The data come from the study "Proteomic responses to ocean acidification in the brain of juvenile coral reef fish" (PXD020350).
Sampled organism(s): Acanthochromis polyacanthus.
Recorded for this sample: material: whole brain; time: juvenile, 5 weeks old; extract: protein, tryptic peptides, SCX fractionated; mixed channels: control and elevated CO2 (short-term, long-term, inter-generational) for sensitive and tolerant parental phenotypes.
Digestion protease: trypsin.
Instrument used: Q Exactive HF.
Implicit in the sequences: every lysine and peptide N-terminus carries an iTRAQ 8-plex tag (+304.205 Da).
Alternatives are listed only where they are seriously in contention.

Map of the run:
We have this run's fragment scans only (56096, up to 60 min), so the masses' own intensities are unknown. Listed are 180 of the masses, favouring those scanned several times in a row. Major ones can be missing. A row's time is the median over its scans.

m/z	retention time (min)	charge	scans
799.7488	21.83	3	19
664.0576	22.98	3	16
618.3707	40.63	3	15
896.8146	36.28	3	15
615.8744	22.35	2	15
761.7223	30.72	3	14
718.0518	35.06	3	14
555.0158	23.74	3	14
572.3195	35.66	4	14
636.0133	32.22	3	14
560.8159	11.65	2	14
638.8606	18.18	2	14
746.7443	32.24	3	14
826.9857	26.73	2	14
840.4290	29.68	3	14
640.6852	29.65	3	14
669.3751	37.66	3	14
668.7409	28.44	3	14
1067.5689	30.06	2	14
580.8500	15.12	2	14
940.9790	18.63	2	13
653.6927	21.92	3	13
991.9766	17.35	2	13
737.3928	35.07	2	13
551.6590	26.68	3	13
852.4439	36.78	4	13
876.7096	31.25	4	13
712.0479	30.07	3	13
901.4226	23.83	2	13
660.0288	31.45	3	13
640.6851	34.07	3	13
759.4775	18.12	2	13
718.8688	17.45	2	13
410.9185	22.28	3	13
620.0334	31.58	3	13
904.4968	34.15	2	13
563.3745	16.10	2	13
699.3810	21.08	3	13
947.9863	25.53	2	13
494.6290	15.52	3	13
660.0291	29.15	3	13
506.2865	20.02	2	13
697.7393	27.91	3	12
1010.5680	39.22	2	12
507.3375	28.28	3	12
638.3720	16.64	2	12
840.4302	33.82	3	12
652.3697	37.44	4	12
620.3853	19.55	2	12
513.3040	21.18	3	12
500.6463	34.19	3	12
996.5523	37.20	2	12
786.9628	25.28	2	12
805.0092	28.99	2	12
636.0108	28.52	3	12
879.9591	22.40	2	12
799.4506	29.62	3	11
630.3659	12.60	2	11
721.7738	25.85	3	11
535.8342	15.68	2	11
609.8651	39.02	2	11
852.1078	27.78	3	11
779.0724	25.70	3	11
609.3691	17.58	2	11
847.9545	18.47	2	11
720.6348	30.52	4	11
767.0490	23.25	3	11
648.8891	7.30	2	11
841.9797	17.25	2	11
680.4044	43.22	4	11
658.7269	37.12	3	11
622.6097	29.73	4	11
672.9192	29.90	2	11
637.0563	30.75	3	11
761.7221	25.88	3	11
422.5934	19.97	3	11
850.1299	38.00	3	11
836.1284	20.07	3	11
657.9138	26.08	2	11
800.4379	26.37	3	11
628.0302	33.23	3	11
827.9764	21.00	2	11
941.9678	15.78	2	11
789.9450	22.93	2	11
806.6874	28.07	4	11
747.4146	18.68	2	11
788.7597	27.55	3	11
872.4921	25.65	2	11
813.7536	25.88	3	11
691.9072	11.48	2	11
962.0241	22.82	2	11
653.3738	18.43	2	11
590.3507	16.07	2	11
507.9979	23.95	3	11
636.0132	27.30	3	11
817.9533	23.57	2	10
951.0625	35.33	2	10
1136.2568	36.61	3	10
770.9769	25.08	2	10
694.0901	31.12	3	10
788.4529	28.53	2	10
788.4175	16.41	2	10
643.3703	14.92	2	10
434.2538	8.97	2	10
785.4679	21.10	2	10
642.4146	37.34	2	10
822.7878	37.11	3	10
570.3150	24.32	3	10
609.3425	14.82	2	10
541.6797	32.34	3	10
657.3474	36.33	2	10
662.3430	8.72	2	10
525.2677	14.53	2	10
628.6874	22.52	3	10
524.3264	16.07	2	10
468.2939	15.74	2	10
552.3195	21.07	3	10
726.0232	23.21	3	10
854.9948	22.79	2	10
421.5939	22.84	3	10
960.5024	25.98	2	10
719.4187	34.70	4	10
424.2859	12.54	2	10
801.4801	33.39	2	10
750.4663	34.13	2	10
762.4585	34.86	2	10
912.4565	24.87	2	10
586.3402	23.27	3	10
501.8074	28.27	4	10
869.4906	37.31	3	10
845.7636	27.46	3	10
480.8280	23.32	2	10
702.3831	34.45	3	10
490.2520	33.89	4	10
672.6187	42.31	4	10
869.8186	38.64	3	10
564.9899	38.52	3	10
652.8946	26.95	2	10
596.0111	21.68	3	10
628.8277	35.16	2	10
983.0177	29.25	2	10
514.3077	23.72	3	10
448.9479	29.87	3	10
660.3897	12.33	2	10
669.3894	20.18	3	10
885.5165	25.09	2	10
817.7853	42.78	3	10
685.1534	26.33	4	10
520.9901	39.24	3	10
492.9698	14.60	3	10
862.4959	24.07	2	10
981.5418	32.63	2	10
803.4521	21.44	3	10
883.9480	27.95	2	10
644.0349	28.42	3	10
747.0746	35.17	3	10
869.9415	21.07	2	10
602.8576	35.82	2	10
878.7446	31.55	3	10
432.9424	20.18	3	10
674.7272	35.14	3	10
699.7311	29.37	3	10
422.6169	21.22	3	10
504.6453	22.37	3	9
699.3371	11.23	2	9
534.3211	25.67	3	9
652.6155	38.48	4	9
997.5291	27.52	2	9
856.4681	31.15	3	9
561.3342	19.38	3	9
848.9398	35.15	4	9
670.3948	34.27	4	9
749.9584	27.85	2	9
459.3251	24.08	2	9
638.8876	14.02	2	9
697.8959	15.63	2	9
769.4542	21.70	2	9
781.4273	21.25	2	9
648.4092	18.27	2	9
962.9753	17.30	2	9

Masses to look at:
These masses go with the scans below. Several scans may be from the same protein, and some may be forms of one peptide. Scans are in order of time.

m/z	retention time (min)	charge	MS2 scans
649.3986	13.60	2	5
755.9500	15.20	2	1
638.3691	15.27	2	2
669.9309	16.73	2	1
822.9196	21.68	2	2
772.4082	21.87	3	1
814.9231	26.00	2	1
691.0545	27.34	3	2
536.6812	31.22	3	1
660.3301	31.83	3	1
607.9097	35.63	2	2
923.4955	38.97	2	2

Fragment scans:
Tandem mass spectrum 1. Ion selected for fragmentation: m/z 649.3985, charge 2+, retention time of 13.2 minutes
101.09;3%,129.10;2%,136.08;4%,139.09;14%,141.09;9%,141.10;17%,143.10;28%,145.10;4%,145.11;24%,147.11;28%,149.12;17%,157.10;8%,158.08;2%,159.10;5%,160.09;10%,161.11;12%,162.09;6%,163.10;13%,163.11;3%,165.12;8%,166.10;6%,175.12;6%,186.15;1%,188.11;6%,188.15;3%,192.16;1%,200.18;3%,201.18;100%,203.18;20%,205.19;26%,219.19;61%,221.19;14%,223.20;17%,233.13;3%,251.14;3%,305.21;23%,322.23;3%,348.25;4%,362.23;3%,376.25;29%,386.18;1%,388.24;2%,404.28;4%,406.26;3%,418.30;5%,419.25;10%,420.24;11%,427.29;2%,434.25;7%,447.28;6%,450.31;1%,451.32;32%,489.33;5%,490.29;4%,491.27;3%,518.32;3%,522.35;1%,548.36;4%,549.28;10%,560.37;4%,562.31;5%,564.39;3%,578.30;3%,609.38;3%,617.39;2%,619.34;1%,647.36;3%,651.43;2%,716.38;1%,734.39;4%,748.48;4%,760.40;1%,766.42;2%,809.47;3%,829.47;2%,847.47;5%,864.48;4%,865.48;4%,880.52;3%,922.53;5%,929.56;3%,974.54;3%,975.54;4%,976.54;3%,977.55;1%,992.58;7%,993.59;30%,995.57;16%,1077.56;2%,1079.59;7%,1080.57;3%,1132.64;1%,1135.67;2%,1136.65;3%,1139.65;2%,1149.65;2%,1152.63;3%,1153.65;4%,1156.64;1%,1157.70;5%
Explained peaks: 451.32 y1; 376.25 b1; 305.21 tag ion; 447.28 b2; 922.53 y6; 847.47 b6; 734.39 b5; 348.25 a1; 647.36 b4; 518.32 b3; 564.39 y2; 651.43 y3; 829.47 b6-18; 716.38 b5-18
Peptide candidates:
- AAAESIK: 0.90
From: Bleomycin hydrolase (A0A3Q1I5I5)

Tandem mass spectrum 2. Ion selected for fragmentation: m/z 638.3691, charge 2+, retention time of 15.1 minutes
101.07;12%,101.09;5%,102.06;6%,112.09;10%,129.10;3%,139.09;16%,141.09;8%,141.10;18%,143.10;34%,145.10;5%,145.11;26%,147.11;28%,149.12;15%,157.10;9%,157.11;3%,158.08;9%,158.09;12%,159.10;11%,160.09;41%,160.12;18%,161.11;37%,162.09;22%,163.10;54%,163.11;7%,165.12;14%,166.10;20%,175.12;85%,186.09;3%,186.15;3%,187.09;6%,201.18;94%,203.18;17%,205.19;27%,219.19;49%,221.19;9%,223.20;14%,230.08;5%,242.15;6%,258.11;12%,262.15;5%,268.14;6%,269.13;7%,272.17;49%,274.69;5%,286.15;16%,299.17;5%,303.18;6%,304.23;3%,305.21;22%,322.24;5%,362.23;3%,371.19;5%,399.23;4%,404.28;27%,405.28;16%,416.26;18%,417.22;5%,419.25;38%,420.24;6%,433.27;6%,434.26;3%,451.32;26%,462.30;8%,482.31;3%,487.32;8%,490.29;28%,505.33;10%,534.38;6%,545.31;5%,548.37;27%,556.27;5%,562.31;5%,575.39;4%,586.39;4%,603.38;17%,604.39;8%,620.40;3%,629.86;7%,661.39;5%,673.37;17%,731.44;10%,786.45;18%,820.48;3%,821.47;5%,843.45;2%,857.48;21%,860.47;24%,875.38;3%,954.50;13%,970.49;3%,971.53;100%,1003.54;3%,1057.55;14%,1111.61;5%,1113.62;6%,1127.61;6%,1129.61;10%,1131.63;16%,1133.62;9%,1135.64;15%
Explained peaks: 175.12 y1; 419.25 b1; 490.29 b2; 860.47 b5; 857.48 y7; 416.26 y3; 786.45 y6; 673.37 y5; 603.38 b3; 286.15 y2-17; 158.09 y1-17; 101.07 immonium Q; 112.09 immonium R-17; 731.44 b4; 462.30 a2; 629.86 precursor-17^2+; 303.18 y2; 102.06 immonium E; 420.24 y7-18^2+; 545.31 y4; 371.19 int. IQE; 399.23 y3-17; 575.39 a3; 157.11 y1-18; 843.45 b5-17
Peptide candidates:
- NAIQEIQR: 0.99
From: Cullin 3 (CUL3, A0A3Q1ERF3)

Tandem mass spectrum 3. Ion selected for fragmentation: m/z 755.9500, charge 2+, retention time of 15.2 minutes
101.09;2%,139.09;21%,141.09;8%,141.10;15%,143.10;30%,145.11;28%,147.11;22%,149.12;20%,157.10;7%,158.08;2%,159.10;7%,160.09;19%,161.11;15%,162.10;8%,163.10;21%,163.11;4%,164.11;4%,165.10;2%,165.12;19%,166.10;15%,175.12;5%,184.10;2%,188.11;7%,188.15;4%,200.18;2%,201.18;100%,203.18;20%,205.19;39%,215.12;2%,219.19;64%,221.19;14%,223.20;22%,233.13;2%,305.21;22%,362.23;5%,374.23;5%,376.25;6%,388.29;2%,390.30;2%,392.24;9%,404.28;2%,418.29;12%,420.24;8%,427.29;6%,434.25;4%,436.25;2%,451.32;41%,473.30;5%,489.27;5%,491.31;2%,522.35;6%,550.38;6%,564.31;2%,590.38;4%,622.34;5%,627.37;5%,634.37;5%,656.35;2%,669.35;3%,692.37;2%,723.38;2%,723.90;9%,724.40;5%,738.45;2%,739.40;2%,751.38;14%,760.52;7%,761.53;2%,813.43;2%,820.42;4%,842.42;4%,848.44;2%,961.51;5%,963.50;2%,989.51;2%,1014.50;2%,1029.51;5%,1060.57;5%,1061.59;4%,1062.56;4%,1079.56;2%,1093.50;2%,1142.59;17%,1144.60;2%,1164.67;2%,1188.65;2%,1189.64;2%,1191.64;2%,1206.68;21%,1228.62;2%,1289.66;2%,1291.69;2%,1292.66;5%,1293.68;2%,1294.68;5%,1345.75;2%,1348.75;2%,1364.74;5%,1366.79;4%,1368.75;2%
Explained peaks: 451.32 y1; 305.21 tag ion; 751.38 b4; 392.24 b1; 760.52 y4; 550.38 y2; 622.34 b3; 961.51 b6; 1060.57 b7; 848.44 b5; 723.38 a4
Peptide candidates:
- STEEPIVK: 0.90
From: Cullin 3 (CUL3, A0A3Q1ERF3)

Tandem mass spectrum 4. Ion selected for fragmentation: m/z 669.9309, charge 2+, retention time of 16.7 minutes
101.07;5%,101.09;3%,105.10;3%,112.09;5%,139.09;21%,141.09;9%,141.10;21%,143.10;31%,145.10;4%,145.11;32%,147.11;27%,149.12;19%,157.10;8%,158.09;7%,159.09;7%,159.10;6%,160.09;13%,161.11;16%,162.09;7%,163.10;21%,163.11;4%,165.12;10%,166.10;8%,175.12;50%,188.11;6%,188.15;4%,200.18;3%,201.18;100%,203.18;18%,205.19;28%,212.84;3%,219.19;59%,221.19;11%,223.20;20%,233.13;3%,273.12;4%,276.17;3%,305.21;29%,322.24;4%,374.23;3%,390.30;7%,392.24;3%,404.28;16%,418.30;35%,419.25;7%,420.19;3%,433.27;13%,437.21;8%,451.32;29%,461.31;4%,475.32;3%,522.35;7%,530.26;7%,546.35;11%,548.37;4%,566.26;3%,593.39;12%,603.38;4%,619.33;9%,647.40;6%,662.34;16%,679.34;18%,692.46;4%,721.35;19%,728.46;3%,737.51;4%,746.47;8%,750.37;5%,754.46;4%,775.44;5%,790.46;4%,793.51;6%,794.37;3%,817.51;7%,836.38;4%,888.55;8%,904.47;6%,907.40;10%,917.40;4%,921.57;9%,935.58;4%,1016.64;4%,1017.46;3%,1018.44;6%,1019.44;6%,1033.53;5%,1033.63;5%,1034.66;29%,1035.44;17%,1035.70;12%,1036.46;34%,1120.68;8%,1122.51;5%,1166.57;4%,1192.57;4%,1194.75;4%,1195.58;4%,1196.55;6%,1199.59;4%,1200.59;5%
Explained peaks: 418.30 b1; 305.21 tag ion; 451.32 y1; 593.39 y3; 546.35 b2; 921.57 y6; 746.47 b4; 888.55 b6; 817.51 b5; 390.30 a1; 522.35 y2; 793.51 y5; 647.40 b3; 101.07 immonium Q; 692.46 y4; 728.46 b4-18
Peptide candidates:
- IQTVAAK: 0.90
From: Cullin 3 (CUL3, A0A3Q1ERF3)

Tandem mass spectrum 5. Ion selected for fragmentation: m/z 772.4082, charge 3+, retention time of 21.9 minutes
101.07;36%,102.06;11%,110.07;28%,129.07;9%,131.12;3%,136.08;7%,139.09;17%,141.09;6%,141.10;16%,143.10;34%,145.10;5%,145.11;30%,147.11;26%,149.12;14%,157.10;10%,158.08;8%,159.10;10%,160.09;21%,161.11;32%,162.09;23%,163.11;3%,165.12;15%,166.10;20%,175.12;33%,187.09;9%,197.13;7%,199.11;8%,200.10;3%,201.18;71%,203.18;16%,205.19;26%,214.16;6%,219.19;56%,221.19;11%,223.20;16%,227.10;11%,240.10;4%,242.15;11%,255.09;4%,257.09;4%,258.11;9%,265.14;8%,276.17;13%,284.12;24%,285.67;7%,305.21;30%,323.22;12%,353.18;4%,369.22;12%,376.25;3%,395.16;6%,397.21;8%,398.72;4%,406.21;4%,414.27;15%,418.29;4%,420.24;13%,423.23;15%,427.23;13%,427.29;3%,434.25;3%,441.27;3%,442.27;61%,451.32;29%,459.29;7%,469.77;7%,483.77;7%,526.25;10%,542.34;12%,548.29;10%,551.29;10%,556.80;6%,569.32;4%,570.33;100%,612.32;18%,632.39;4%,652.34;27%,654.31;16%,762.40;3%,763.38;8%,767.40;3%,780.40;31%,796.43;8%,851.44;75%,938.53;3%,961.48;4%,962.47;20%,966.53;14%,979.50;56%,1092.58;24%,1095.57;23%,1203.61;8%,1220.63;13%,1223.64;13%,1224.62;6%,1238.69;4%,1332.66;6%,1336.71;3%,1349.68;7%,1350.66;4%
Explained peaks: 570.33 b2; 851.44 y7; 442.27 b1; 979.50 y8; 101.07 immonium Q; 175.12 y1; 780.40 y6; 110.07 immonium H; 652.34 y5; 284.12 int. PEG; 1092.58 y9; 1095.57 b7; 962.47 y8-17; 612.32 b8^2+; 654.31 int. PEGLEQ; 423.23 y3; 414.27 a1; 966.53 b6; 1223.64 b8; 427.23 b5^2+; 1220.63 y10; 276.17 y2; 542.34 a2; 227.10 int. PE; 242.15 int. QL; 102.06 immonium E; 526.25 int. PEGLE; 548.29 b7^2+; 551.29 y4; 258.11 int. EQ; 1203.61 y10-17; 763.38 y6-17; 796.43 b4; 397.21 int. PEGL; 199.11 int. PE-28; 285.67 b2^2+; 1349.68 y11; 483.77 b6^2+; 214.16 int. QL-28; 1332.66 y11-17; 240.10 int. EQ-18; 398.72 b4^2+; 406.21 y3-17; 961.48 y8-18; 1336.71 b9; 762.40 y6-18; 200.10 int. QA
Peptide candidates:
- HQPEGLEQLQAQTQFTR: 0.99
From: Kv channel interacting protein 3b, calsenilin (A0A3Q1FUV8)

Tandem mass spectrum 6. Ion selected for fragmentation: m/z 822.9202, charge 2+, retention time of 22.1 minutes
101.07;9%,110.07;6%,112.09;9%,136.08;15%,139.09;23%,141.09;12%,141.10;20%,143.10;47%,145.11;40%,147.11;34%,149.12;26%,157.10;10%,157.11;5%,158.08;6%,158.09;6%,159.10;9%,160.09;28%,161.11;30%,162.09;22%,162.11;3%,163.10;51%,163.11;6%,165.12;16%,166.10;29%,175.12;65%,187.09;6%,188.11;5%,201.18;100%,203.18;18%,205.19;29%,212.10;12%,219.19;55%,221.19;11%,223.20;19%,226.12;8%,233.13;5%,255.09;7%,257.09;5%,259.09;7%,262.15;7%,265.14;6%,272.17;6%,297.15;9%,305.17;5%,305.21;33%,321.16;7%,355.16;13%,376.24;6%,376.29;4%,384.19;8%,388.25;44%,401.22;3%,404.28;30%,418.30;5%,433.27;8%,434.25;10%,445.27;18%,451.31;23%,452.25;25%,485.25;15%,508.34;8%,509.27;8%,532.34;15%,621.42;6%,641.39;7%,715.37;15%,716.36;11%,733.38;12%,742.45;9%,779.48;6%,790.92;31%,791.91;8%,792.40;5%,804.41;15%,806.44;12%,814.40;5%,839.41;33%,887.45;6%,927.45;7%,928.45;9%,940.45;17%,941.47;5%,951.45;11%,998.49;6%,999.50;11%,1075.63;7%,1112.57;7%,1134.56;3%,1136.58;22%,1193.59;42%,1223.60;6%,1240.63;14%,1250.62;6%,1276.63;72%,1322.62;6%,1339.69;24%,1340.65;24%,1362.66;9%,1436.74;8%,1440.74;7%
Explained peaks: 175.12 y1; 1193.59 y10; 305.21 tag ion; 839.41 y6; 790.92 precursor-64^2+; 452.25 b1; 1136.58 y9; 445.27 b2-64; 940.45 y7; 485.25 y3; 136.08 immonium Y; 806.44 b5; 101.07 immonium Q; 112.09 immonium R-17; 509.27 b2; 321.16 y2-17; 641.39 b4-64; 158.09 y1-17; 814.40 precursor-17^2+; 157.11 y1-18
Peptide candidates:
- M(+15.99)GPVTPQEFYR: 0.99
From: Bleomycin hydrolase (A0A3Q1I5I5)
Another precursor seems to contribute: VQIAPDSGGLPER [z=2] - 401.22 y3; 532.34 b2; 715.37 y7; 927.45 y9; 998.49 y10

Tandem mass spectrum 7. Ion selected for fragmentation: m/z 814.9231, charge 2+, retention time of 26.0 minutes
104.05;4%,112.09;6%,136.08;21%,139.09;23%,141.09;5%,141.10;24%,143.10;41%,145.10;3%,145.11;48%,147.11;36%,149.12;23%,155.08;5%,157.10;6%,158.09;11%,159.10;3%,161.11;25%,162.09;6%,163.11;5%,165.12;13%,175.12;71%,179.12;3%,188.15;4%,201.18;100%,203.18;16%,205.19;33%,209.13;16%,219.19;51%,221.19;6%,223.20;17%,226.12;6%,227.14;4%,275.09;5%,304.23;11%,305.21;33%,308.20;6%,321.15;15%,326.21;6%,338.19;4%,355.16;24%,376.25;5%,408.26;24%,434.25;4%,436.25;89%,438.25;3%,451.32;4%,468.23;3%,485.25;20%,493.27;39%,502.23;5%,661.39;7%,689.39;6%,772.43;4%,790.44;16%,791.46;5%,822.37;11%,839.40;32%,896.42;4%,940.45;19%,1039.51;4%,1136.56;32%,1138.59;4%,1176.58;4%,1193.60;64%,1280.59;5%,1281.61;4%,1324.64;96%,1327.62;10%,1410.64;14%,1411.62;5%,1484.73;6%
Compared with scan 6, the neutral mass is about 15.99 Da lighter. Recurring here: that scan's y1, y3, y6, y7, y9 and y10. Shifted by that mass: scan 6's b1 to 436.25, b2 to 493.27, b5 to 790.44.
Explained peaks: 436.25 b1; 175.12 y1; 1193.60 y10; 493.27 b2; 305.21 tag ion; 1136.56 y9; 839.40 y6; 408.26 a1; 355.16 int. PQE; 136.08 immonium Y; 485.25 y3; 940.45 y7; 790.44 b5; 321.15 y2-17; 158.09 y1-17; 822.37 y6-17; 689.39 b4; 112.09 immonium R-17; 502.23 int. PQEF; 1176.58 y10-17; 772.43 b5-18; 1039.51 y8; 338.19 y2; 104.05 immonium M; 468.23 y3-17
Peptide candidates:
- MGPVTPQEFYR: 0.99
From: Bleomycin hydrolase (A0A3Q1I5I5)

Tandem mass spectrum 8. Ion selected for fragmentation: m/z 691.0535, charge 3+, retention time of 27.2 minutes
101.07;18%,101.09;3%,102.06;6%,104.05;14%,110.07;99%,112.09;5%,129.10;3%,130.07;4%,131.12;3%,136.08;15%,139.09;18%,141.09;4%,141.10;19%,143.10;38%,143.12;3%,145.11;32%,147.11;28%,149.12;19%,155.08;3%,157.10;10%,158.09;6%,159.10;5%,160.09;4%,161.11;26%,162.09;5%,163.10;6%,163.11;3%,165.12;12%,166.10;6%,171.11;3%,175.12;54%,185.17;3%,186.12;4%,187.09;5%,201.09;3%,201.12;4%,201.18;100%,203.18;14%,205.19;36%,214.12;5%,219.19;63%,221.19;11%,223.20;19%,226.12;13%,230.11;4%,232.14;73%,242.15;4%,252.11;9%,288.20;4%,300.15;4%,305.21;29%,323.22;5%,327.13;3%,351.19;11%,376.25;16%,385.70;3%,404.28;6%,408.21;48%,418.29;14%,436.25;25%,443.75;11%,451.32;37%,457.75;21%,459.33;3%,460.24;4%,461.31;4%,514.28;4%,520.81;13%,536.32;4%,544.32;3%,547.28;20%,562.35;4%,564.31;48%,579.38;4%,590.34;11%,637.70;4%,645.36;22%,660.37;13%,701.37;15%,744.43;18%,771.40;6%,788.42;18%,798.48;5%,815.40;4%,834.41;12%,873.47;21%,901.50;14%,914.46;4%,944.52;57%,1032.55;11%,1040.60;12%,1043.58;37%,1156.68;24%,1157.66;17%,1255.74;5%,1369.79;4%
Explained peaks: 110.07 immonium H; 944.52 y8; 175.12 y1; 564.31 b2; 408.21 b4^2+; 1043.58 y9; 305.21 tag ion; 436.25 b1; 1156.68 y10; 645.36 y5; 457.75 b5^2+; 873.47 y7; 547.28 b2-17; 744.43 y6; 101.07 immonium Q; 701.37 b3; 104.05 immonium M; 351.19 b3^2+; 158.09 y1-17; 102.06 immonium E; 112.09 immonium R-17; 1255.74 y11; 288.20 y2; 514.28 b6^2+; 1369.79 y12; 536.32 a2; 815.40 b4; 914.46 b5; 300.15 int. VAE; 544.32 y4
Peptide candidates:
- MQHNVLVAEVTQQLR with an M+1 precursor: 0.99
From: Cullin 3 (CUL3, A0A3Q1ERF3)

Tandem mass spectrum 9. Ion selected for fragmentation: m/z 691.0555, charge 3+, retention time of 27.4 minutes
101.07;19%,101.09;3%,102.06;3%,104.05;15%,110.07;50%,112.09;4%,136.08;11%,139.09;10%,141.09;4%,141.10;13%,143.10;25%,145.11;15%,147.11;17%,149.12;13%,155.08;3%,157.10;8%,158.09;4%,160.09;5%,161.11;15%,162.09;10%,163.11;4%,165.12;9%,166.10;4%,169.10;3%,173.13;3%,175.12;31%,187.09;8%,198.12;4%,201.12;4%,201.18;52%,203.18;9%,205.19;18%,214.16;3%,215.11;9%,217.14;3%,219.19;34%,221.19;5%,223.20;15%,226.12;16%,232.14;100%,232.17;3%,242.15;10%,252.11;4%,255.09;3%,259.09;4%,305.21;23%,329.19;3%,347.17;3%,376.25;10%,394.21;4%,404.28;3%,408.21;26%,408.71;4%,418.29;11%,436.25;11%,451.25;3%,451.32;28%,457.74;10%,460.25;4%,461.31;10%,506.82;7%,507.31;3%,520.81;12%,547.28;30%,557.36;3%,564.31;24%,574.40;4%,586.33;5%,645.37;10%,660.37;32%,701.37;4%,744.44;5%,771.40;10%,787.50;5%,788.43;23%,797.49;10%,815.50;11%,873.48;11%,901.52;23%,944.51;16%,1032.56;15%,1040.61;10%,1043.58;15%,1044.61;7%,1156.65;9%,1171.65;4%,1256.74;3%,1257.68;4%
Explained peaks: 110.07 immonium H; 175.12 y1; 547.28 b2-17; 408.21 b4^2+; 564.31 b2; 305.21 tag ion; 101.07 immonium Q; 944.51 y8; 1043.58 y9; 104.05 immonium M; 873.48 y7; 436.25 b1; 645.37 y5; 457.74 b5^2+; 1156.65 y10; 744.44 y6; 158.09 y1-17; 701.37 b3; 112.09 immonium R-17; 102.06 immonium E
Peptide candidates:
- MQHNVLVAEVTQQLR with an M+1 precursor: 0.99
From: Cullin 3 (CUL3, A0A3Q1ERF3)

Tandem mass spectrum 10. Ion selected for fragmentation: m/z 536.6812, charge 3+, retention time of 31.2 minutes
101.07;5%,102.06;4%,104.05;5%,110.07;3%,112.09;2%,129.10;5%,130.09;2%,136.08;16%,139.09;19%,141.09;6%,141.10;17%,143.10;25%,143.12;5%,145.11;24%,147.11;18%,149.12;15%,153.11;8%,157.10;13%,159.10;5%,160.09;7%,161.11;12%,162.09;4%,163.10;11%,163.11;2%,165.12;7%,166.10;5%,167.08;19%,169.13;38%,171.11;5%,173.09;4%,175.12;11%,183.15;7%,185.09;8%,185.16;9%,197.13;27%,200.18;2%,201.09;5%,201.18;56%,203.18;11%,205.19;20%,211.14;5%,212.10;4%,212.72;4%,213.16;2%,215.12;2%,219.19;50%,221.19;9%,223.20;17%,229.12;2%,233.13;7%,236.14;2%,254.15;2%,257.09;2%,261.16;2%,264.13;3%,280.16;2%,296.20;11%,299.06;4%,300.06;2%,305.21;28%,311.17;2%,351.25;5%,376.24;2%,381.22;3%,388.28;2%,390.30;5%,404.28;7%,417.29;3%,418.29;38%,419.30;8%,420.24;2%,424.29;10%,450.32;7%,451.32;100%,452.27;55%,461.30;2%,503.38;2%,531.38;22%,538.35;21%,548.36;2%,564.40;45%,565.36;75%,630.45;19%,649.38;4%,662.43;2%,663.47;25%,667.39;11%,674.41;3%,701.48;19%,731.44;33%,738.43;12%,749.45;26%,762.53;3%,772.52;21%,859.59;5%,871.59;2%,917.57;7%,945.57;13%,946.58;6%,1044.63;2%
Explained peaks: 451.32 y1; 565.36 b2; 452.27 b1; 564.40 y2; 731.44 b4-18; 305.21 tag ion; 749.45 b4; 663.47 y3; 945.57 b6; 296.20 int. PVV; 424.29 a1; 917.57 a6; 859.59 y5; 762.53 y4; 381.22 int. PSPV; 662.43 b3; 1044.63 b7
Peptide candidates:
- FLPSPVVIK: 0.99
From: Cullin 3 (CUL3, A0A3Q1ERF3)

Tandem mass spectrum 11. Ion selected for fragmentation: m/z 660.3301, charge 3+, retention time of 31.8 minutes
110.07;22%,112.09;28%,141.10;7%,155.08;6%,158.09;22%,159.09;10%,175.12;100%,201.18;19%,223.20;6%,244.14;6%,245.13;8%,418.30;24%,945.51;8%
Explained peaks: nothing assigned
Peptide candidates: unassigned

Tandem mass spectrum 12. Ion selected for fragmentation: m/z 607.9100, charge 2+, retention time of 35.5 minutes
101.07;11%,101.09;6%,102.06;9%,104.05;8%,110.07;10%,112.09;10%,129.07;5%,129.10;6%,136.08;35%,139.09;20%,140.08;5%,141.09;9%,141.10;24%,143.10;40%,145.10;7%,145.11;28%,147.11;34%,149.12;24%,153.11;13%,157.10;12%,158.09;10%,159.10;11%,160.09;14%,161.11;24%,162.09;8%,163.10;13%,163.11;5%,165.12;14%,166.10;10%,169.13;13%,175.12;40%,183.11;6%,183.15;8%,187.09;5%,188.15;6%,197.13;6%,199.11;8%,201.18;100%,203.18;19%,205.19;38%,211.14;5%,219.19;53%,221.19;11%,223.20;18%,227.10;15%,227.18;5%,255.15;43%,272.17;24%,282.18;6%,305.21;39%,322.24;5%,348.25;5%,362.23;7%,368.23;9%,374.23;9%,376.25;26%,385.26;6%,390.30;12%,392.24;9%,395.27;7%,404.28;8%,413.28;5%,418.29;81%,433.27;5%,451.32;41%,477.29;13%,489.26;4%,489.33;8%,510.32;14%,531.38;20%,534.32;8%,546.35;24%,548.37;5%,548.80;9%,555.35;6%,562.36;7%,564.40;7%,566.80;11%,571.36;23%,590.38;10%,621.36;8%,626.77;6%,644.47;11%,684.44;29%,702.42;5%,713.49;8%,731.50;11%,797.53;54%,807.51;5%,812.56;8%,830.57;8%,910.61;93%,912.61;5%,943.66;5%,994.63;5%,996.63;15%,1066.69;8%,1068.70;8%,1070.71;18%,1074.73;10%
Explained peaks: 418.29 b1; 797.53 y7; 255.15 y2-17; 175.12 y1; 684.44 y6; 272.17 y2; 571.36 y5; 531.38 b2; 390.30 a1; 644.47 b3; 731.50 b4; 158.09 y1-17; 112.09 immonium R-17; 368.23 y3-17; 830.57 b5; 713.49 b4-18; 812.56 b5-18; 385.26 y3; 943.66 b6; 413.28 int. LLSV
Peptide candidates:
- LLLSVLPR: 0.99
From: adenylate cyclase (A0A3Q1FH56)

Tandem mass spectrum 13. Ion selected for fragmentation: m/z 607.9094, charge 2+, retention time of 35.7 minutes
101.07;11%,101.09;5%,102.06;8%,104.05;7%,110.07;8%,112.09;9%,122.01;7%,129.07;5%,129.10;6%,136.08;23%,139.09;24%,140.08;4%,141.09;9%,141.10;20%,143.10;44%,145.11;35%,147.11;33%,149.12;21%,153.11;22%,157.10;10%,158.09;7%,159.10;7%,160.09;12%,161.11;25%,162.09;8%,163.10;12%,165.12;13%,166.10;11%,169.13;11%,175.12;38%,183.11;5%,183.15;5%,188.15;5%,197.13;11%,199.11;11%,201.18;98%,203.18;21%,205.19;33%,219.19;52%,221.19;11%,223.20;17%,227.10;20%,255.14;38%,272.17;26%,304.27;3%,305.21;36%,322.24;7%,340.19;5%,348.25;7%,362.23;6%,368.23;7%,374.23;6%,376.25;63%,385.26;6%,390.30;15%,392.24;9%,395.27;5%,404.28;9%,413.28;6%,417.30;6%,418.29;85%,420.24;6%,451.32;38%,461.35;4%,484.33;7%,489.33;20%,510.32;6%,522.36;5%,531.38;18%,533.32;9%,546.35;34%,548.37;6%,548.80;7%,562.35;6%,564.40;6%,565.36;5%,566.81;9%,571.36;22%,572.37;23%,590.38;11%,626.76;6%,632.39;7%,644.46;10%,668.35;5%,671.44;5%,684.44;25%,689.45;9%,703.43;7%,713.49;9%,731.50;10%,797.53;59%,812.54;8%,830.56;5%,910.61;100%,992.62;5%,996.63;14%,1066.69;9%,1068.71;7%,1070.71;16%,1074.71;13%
The same precursor as scan 12 and at about the same time. The peaks in common include that scan's b4, b5, y1, y2, y3, y5, y6 and y7.
Explained peaks: 418.29 b1; 797.53 y7; 175.12 y1; 255.14 y2-17; 272.17 y2; 684.44 y6; 571.36 y5; 531.38 b2; 390.30 a1; 731.50 b4; 644.46 b3; 713.49 b4-18; 112.09 immonium R-17; 812.54 b5-18; 368.23 y3-17; 158.09 y1-17; 484.33 y4; 385.26 y3; 413.28 int. LLSV; 830.56 b5
Peptide candidates:
- LLLSVLPR: 0.99
From: adenylate cyclase (A0A3Q1FH56)

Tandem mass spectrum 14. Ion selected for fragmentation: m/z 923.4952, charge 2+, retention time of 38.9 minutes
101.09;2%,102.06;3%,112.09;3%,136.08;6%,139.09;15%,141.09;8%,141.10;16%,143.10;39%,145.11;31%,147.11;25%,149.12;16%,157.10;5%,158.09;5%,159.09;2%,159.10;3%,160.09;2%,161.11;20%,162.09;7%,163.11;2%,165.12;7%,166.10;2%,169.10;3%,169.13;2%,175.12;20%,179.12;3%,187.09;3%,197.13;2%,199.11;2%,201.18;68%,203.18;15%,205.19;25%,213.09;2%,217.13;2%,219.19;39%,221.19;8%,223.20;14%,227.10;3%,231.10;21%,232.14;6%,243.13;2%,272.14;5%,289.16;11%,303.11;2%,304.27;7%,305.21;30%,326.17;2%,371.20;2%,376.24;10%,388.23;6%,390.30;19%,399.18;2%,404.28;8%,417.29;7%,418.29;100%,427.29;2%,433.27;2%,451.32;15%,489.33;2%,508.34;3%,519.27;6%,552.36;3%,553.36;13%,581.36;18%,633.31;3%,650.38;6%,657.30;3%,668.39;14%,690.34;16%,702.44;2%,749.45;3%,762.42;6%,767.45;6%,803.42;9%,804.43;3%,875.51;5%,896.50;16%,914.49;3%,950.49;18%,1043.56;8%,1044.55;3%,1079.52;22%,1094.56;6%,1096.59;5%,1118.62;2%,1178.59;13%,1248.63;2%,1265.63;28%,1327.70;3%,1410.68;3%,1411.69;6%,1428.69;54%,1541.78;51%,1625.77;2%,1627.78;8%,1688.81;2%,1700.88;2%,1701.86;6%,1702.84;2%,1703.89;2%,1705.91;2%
Explained peaks: 418.29 b1; 1428.69 y13; 305.21 tag ion; 1265.63 y12; 1079.52 y10; 175.12 y1; 390.30 a1; 950.49 y9; 581.36 b2; 690.34 y7; 896.50 b5; 668.39 b3; 553.36 a2; 1178.59 y11; 289.16 y3; 803.42 y8; 1043.56 b6; 388.23 y4; 136.08 immonium Y; 650.38 b3-18; 232.14 y2; 519.27 y5; 767.45 b4; 272.14 y3-17; 158.09 y1-17; 157.10 int. VG; 633.31 y6; 112.09 immonium R-17; 749.45 b4-18; 1327.70 b9; 1410.68 y13-18; 102.06 immonium E; 914.49 precursor-18^2+; 371.20 y4-17; 303.11 int. GNM
Peptide candidates:
- LYSVEFLGNMVGGR: 0.99
From: Bleomycin hydrolase (A0A3Q1I5I5)

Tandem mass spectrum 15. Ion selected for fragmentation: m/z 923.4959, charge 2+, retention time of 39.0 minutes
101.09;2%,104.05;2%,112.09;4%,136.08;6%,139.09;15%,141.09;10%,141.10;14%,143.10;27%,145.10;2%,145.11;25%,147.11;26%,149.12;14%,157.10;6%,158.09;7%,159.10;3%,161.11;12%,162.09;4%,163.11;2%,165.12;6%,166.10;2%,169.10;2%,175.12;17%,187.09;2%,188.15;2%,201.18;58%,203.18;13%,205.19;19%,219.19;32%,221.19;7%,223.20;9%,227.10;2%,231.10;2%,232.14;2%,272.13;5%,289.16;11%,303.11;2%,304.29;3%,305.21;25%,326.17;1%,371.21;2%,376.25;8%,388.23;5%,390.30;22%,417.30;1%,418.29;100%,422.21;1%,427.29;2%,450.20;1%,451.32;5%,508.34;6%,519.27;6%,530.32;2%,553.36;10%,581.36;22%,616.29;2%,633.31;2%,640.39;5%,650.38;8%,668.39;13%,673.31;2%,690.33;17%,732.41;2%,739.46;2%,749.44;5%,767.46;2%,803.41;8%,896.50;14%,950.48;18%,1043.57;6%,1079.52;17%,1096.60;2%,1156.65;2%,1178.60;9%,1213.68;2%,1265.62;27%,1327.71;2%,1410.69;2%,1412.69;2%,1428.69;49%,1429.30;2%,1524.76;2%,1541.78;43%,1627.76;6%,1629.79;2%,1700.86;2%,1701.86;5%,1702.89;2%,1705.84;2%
The same precursor as scan 14 and at about the same time. The peaks in common include that scan's y6, y7, y8, y9, y10, y11, y12 and y13.
Explained peaks: 418.29 b1; 1428.69 y13; 1265.62 y12; 305.21 tag ion; 581.36 b2; 390.30 a1; 950.48 y9; 175.12 y1; 1079.52 y10; 690.33 y7; 896.50 b5; 668.39 b3; 289.16 y3; 553.36 a2; 1178.60 y11; 650.38 b3-18; 803.41 y8; 158.09 y1-17; 1043.57 b6; 157.10 int. VG; 519.27 y5; 136.08 immonium Y; 388.23 y4; 749.44 b4-18; 272.13 y3-17; 640.39 a3; 112.09 immonium R-17; 633.31 y6; 616.29 y6-17; 767.46 b4; 1213.68 b8; 371.21 y4-17; 303.11 int. GNM; 1327.71 b9; 1156.65 b7; 1410.69 y13-18; 104.05 immonium M; 673.31 y7-17; 232.14 y2; 739.46 a4
Peptide candidates:
- LYSVEFLGNMVGGR: 0.99
From: Bleomycin hydrolase (A0A3Q1I5I5)

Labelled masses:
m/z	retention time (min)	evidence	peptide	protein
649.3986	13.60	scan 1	AAAESIK	Bleomycin hydrolase (A0A3Q1I5I5)
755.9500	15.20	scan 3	STEEPIVK	CUL3
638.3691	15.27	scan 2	NAIQEIQR	CUL3
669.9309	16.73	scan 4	IQTVAAK	CUL3
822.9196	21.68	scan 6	M(+15.99)GPVTPQEFYR	Bleomycin hydrolase (A0A3Q1I5I5)
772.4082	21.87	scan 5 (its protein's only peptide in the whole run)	HQPEGLEQLQAQTQFTR	Kv channel interacting protein 3b, calsenilin (A0A3Q1FUV8) (rests on one peptide)
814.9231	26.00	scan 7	MGPVTPQEFYR	Bleomycin hydrolase (A0A3Q1I5I5)
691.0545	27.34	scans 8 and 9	MQHNVLVAEVTQQLR with an M+1 precursor	CUL3
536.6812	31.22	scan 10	FLPSPVVIK	CUL3
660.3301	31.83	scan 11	unassigned	-
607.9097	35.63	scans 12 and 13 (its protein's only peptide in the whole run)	LLLSVLPR	adenylate cyclase (A0A3Q1FH56) (rests on one peptide)
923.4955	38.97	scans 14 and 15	LYSVEFLGNMVGGR	Bleomycin hydrolase (A0A3Q1I5I5)

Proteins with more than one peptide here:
- Scans 1, 6, 7, 14 and 15: 3 peptides of Bleomycin hydrolase (A0A3Q1I5I5). These scans cover residues 244-254, 282-295 and 310-316 of its 452 residues.
- Scans 2, 3, 4, 8, 9 and 10: 5 peptides of Cullin 3 (CUL3, A0A3Q1ERF3). These scans cover residues 38-45, 254-261, 673-679, 716-730 and 733-741 of its 767 residues.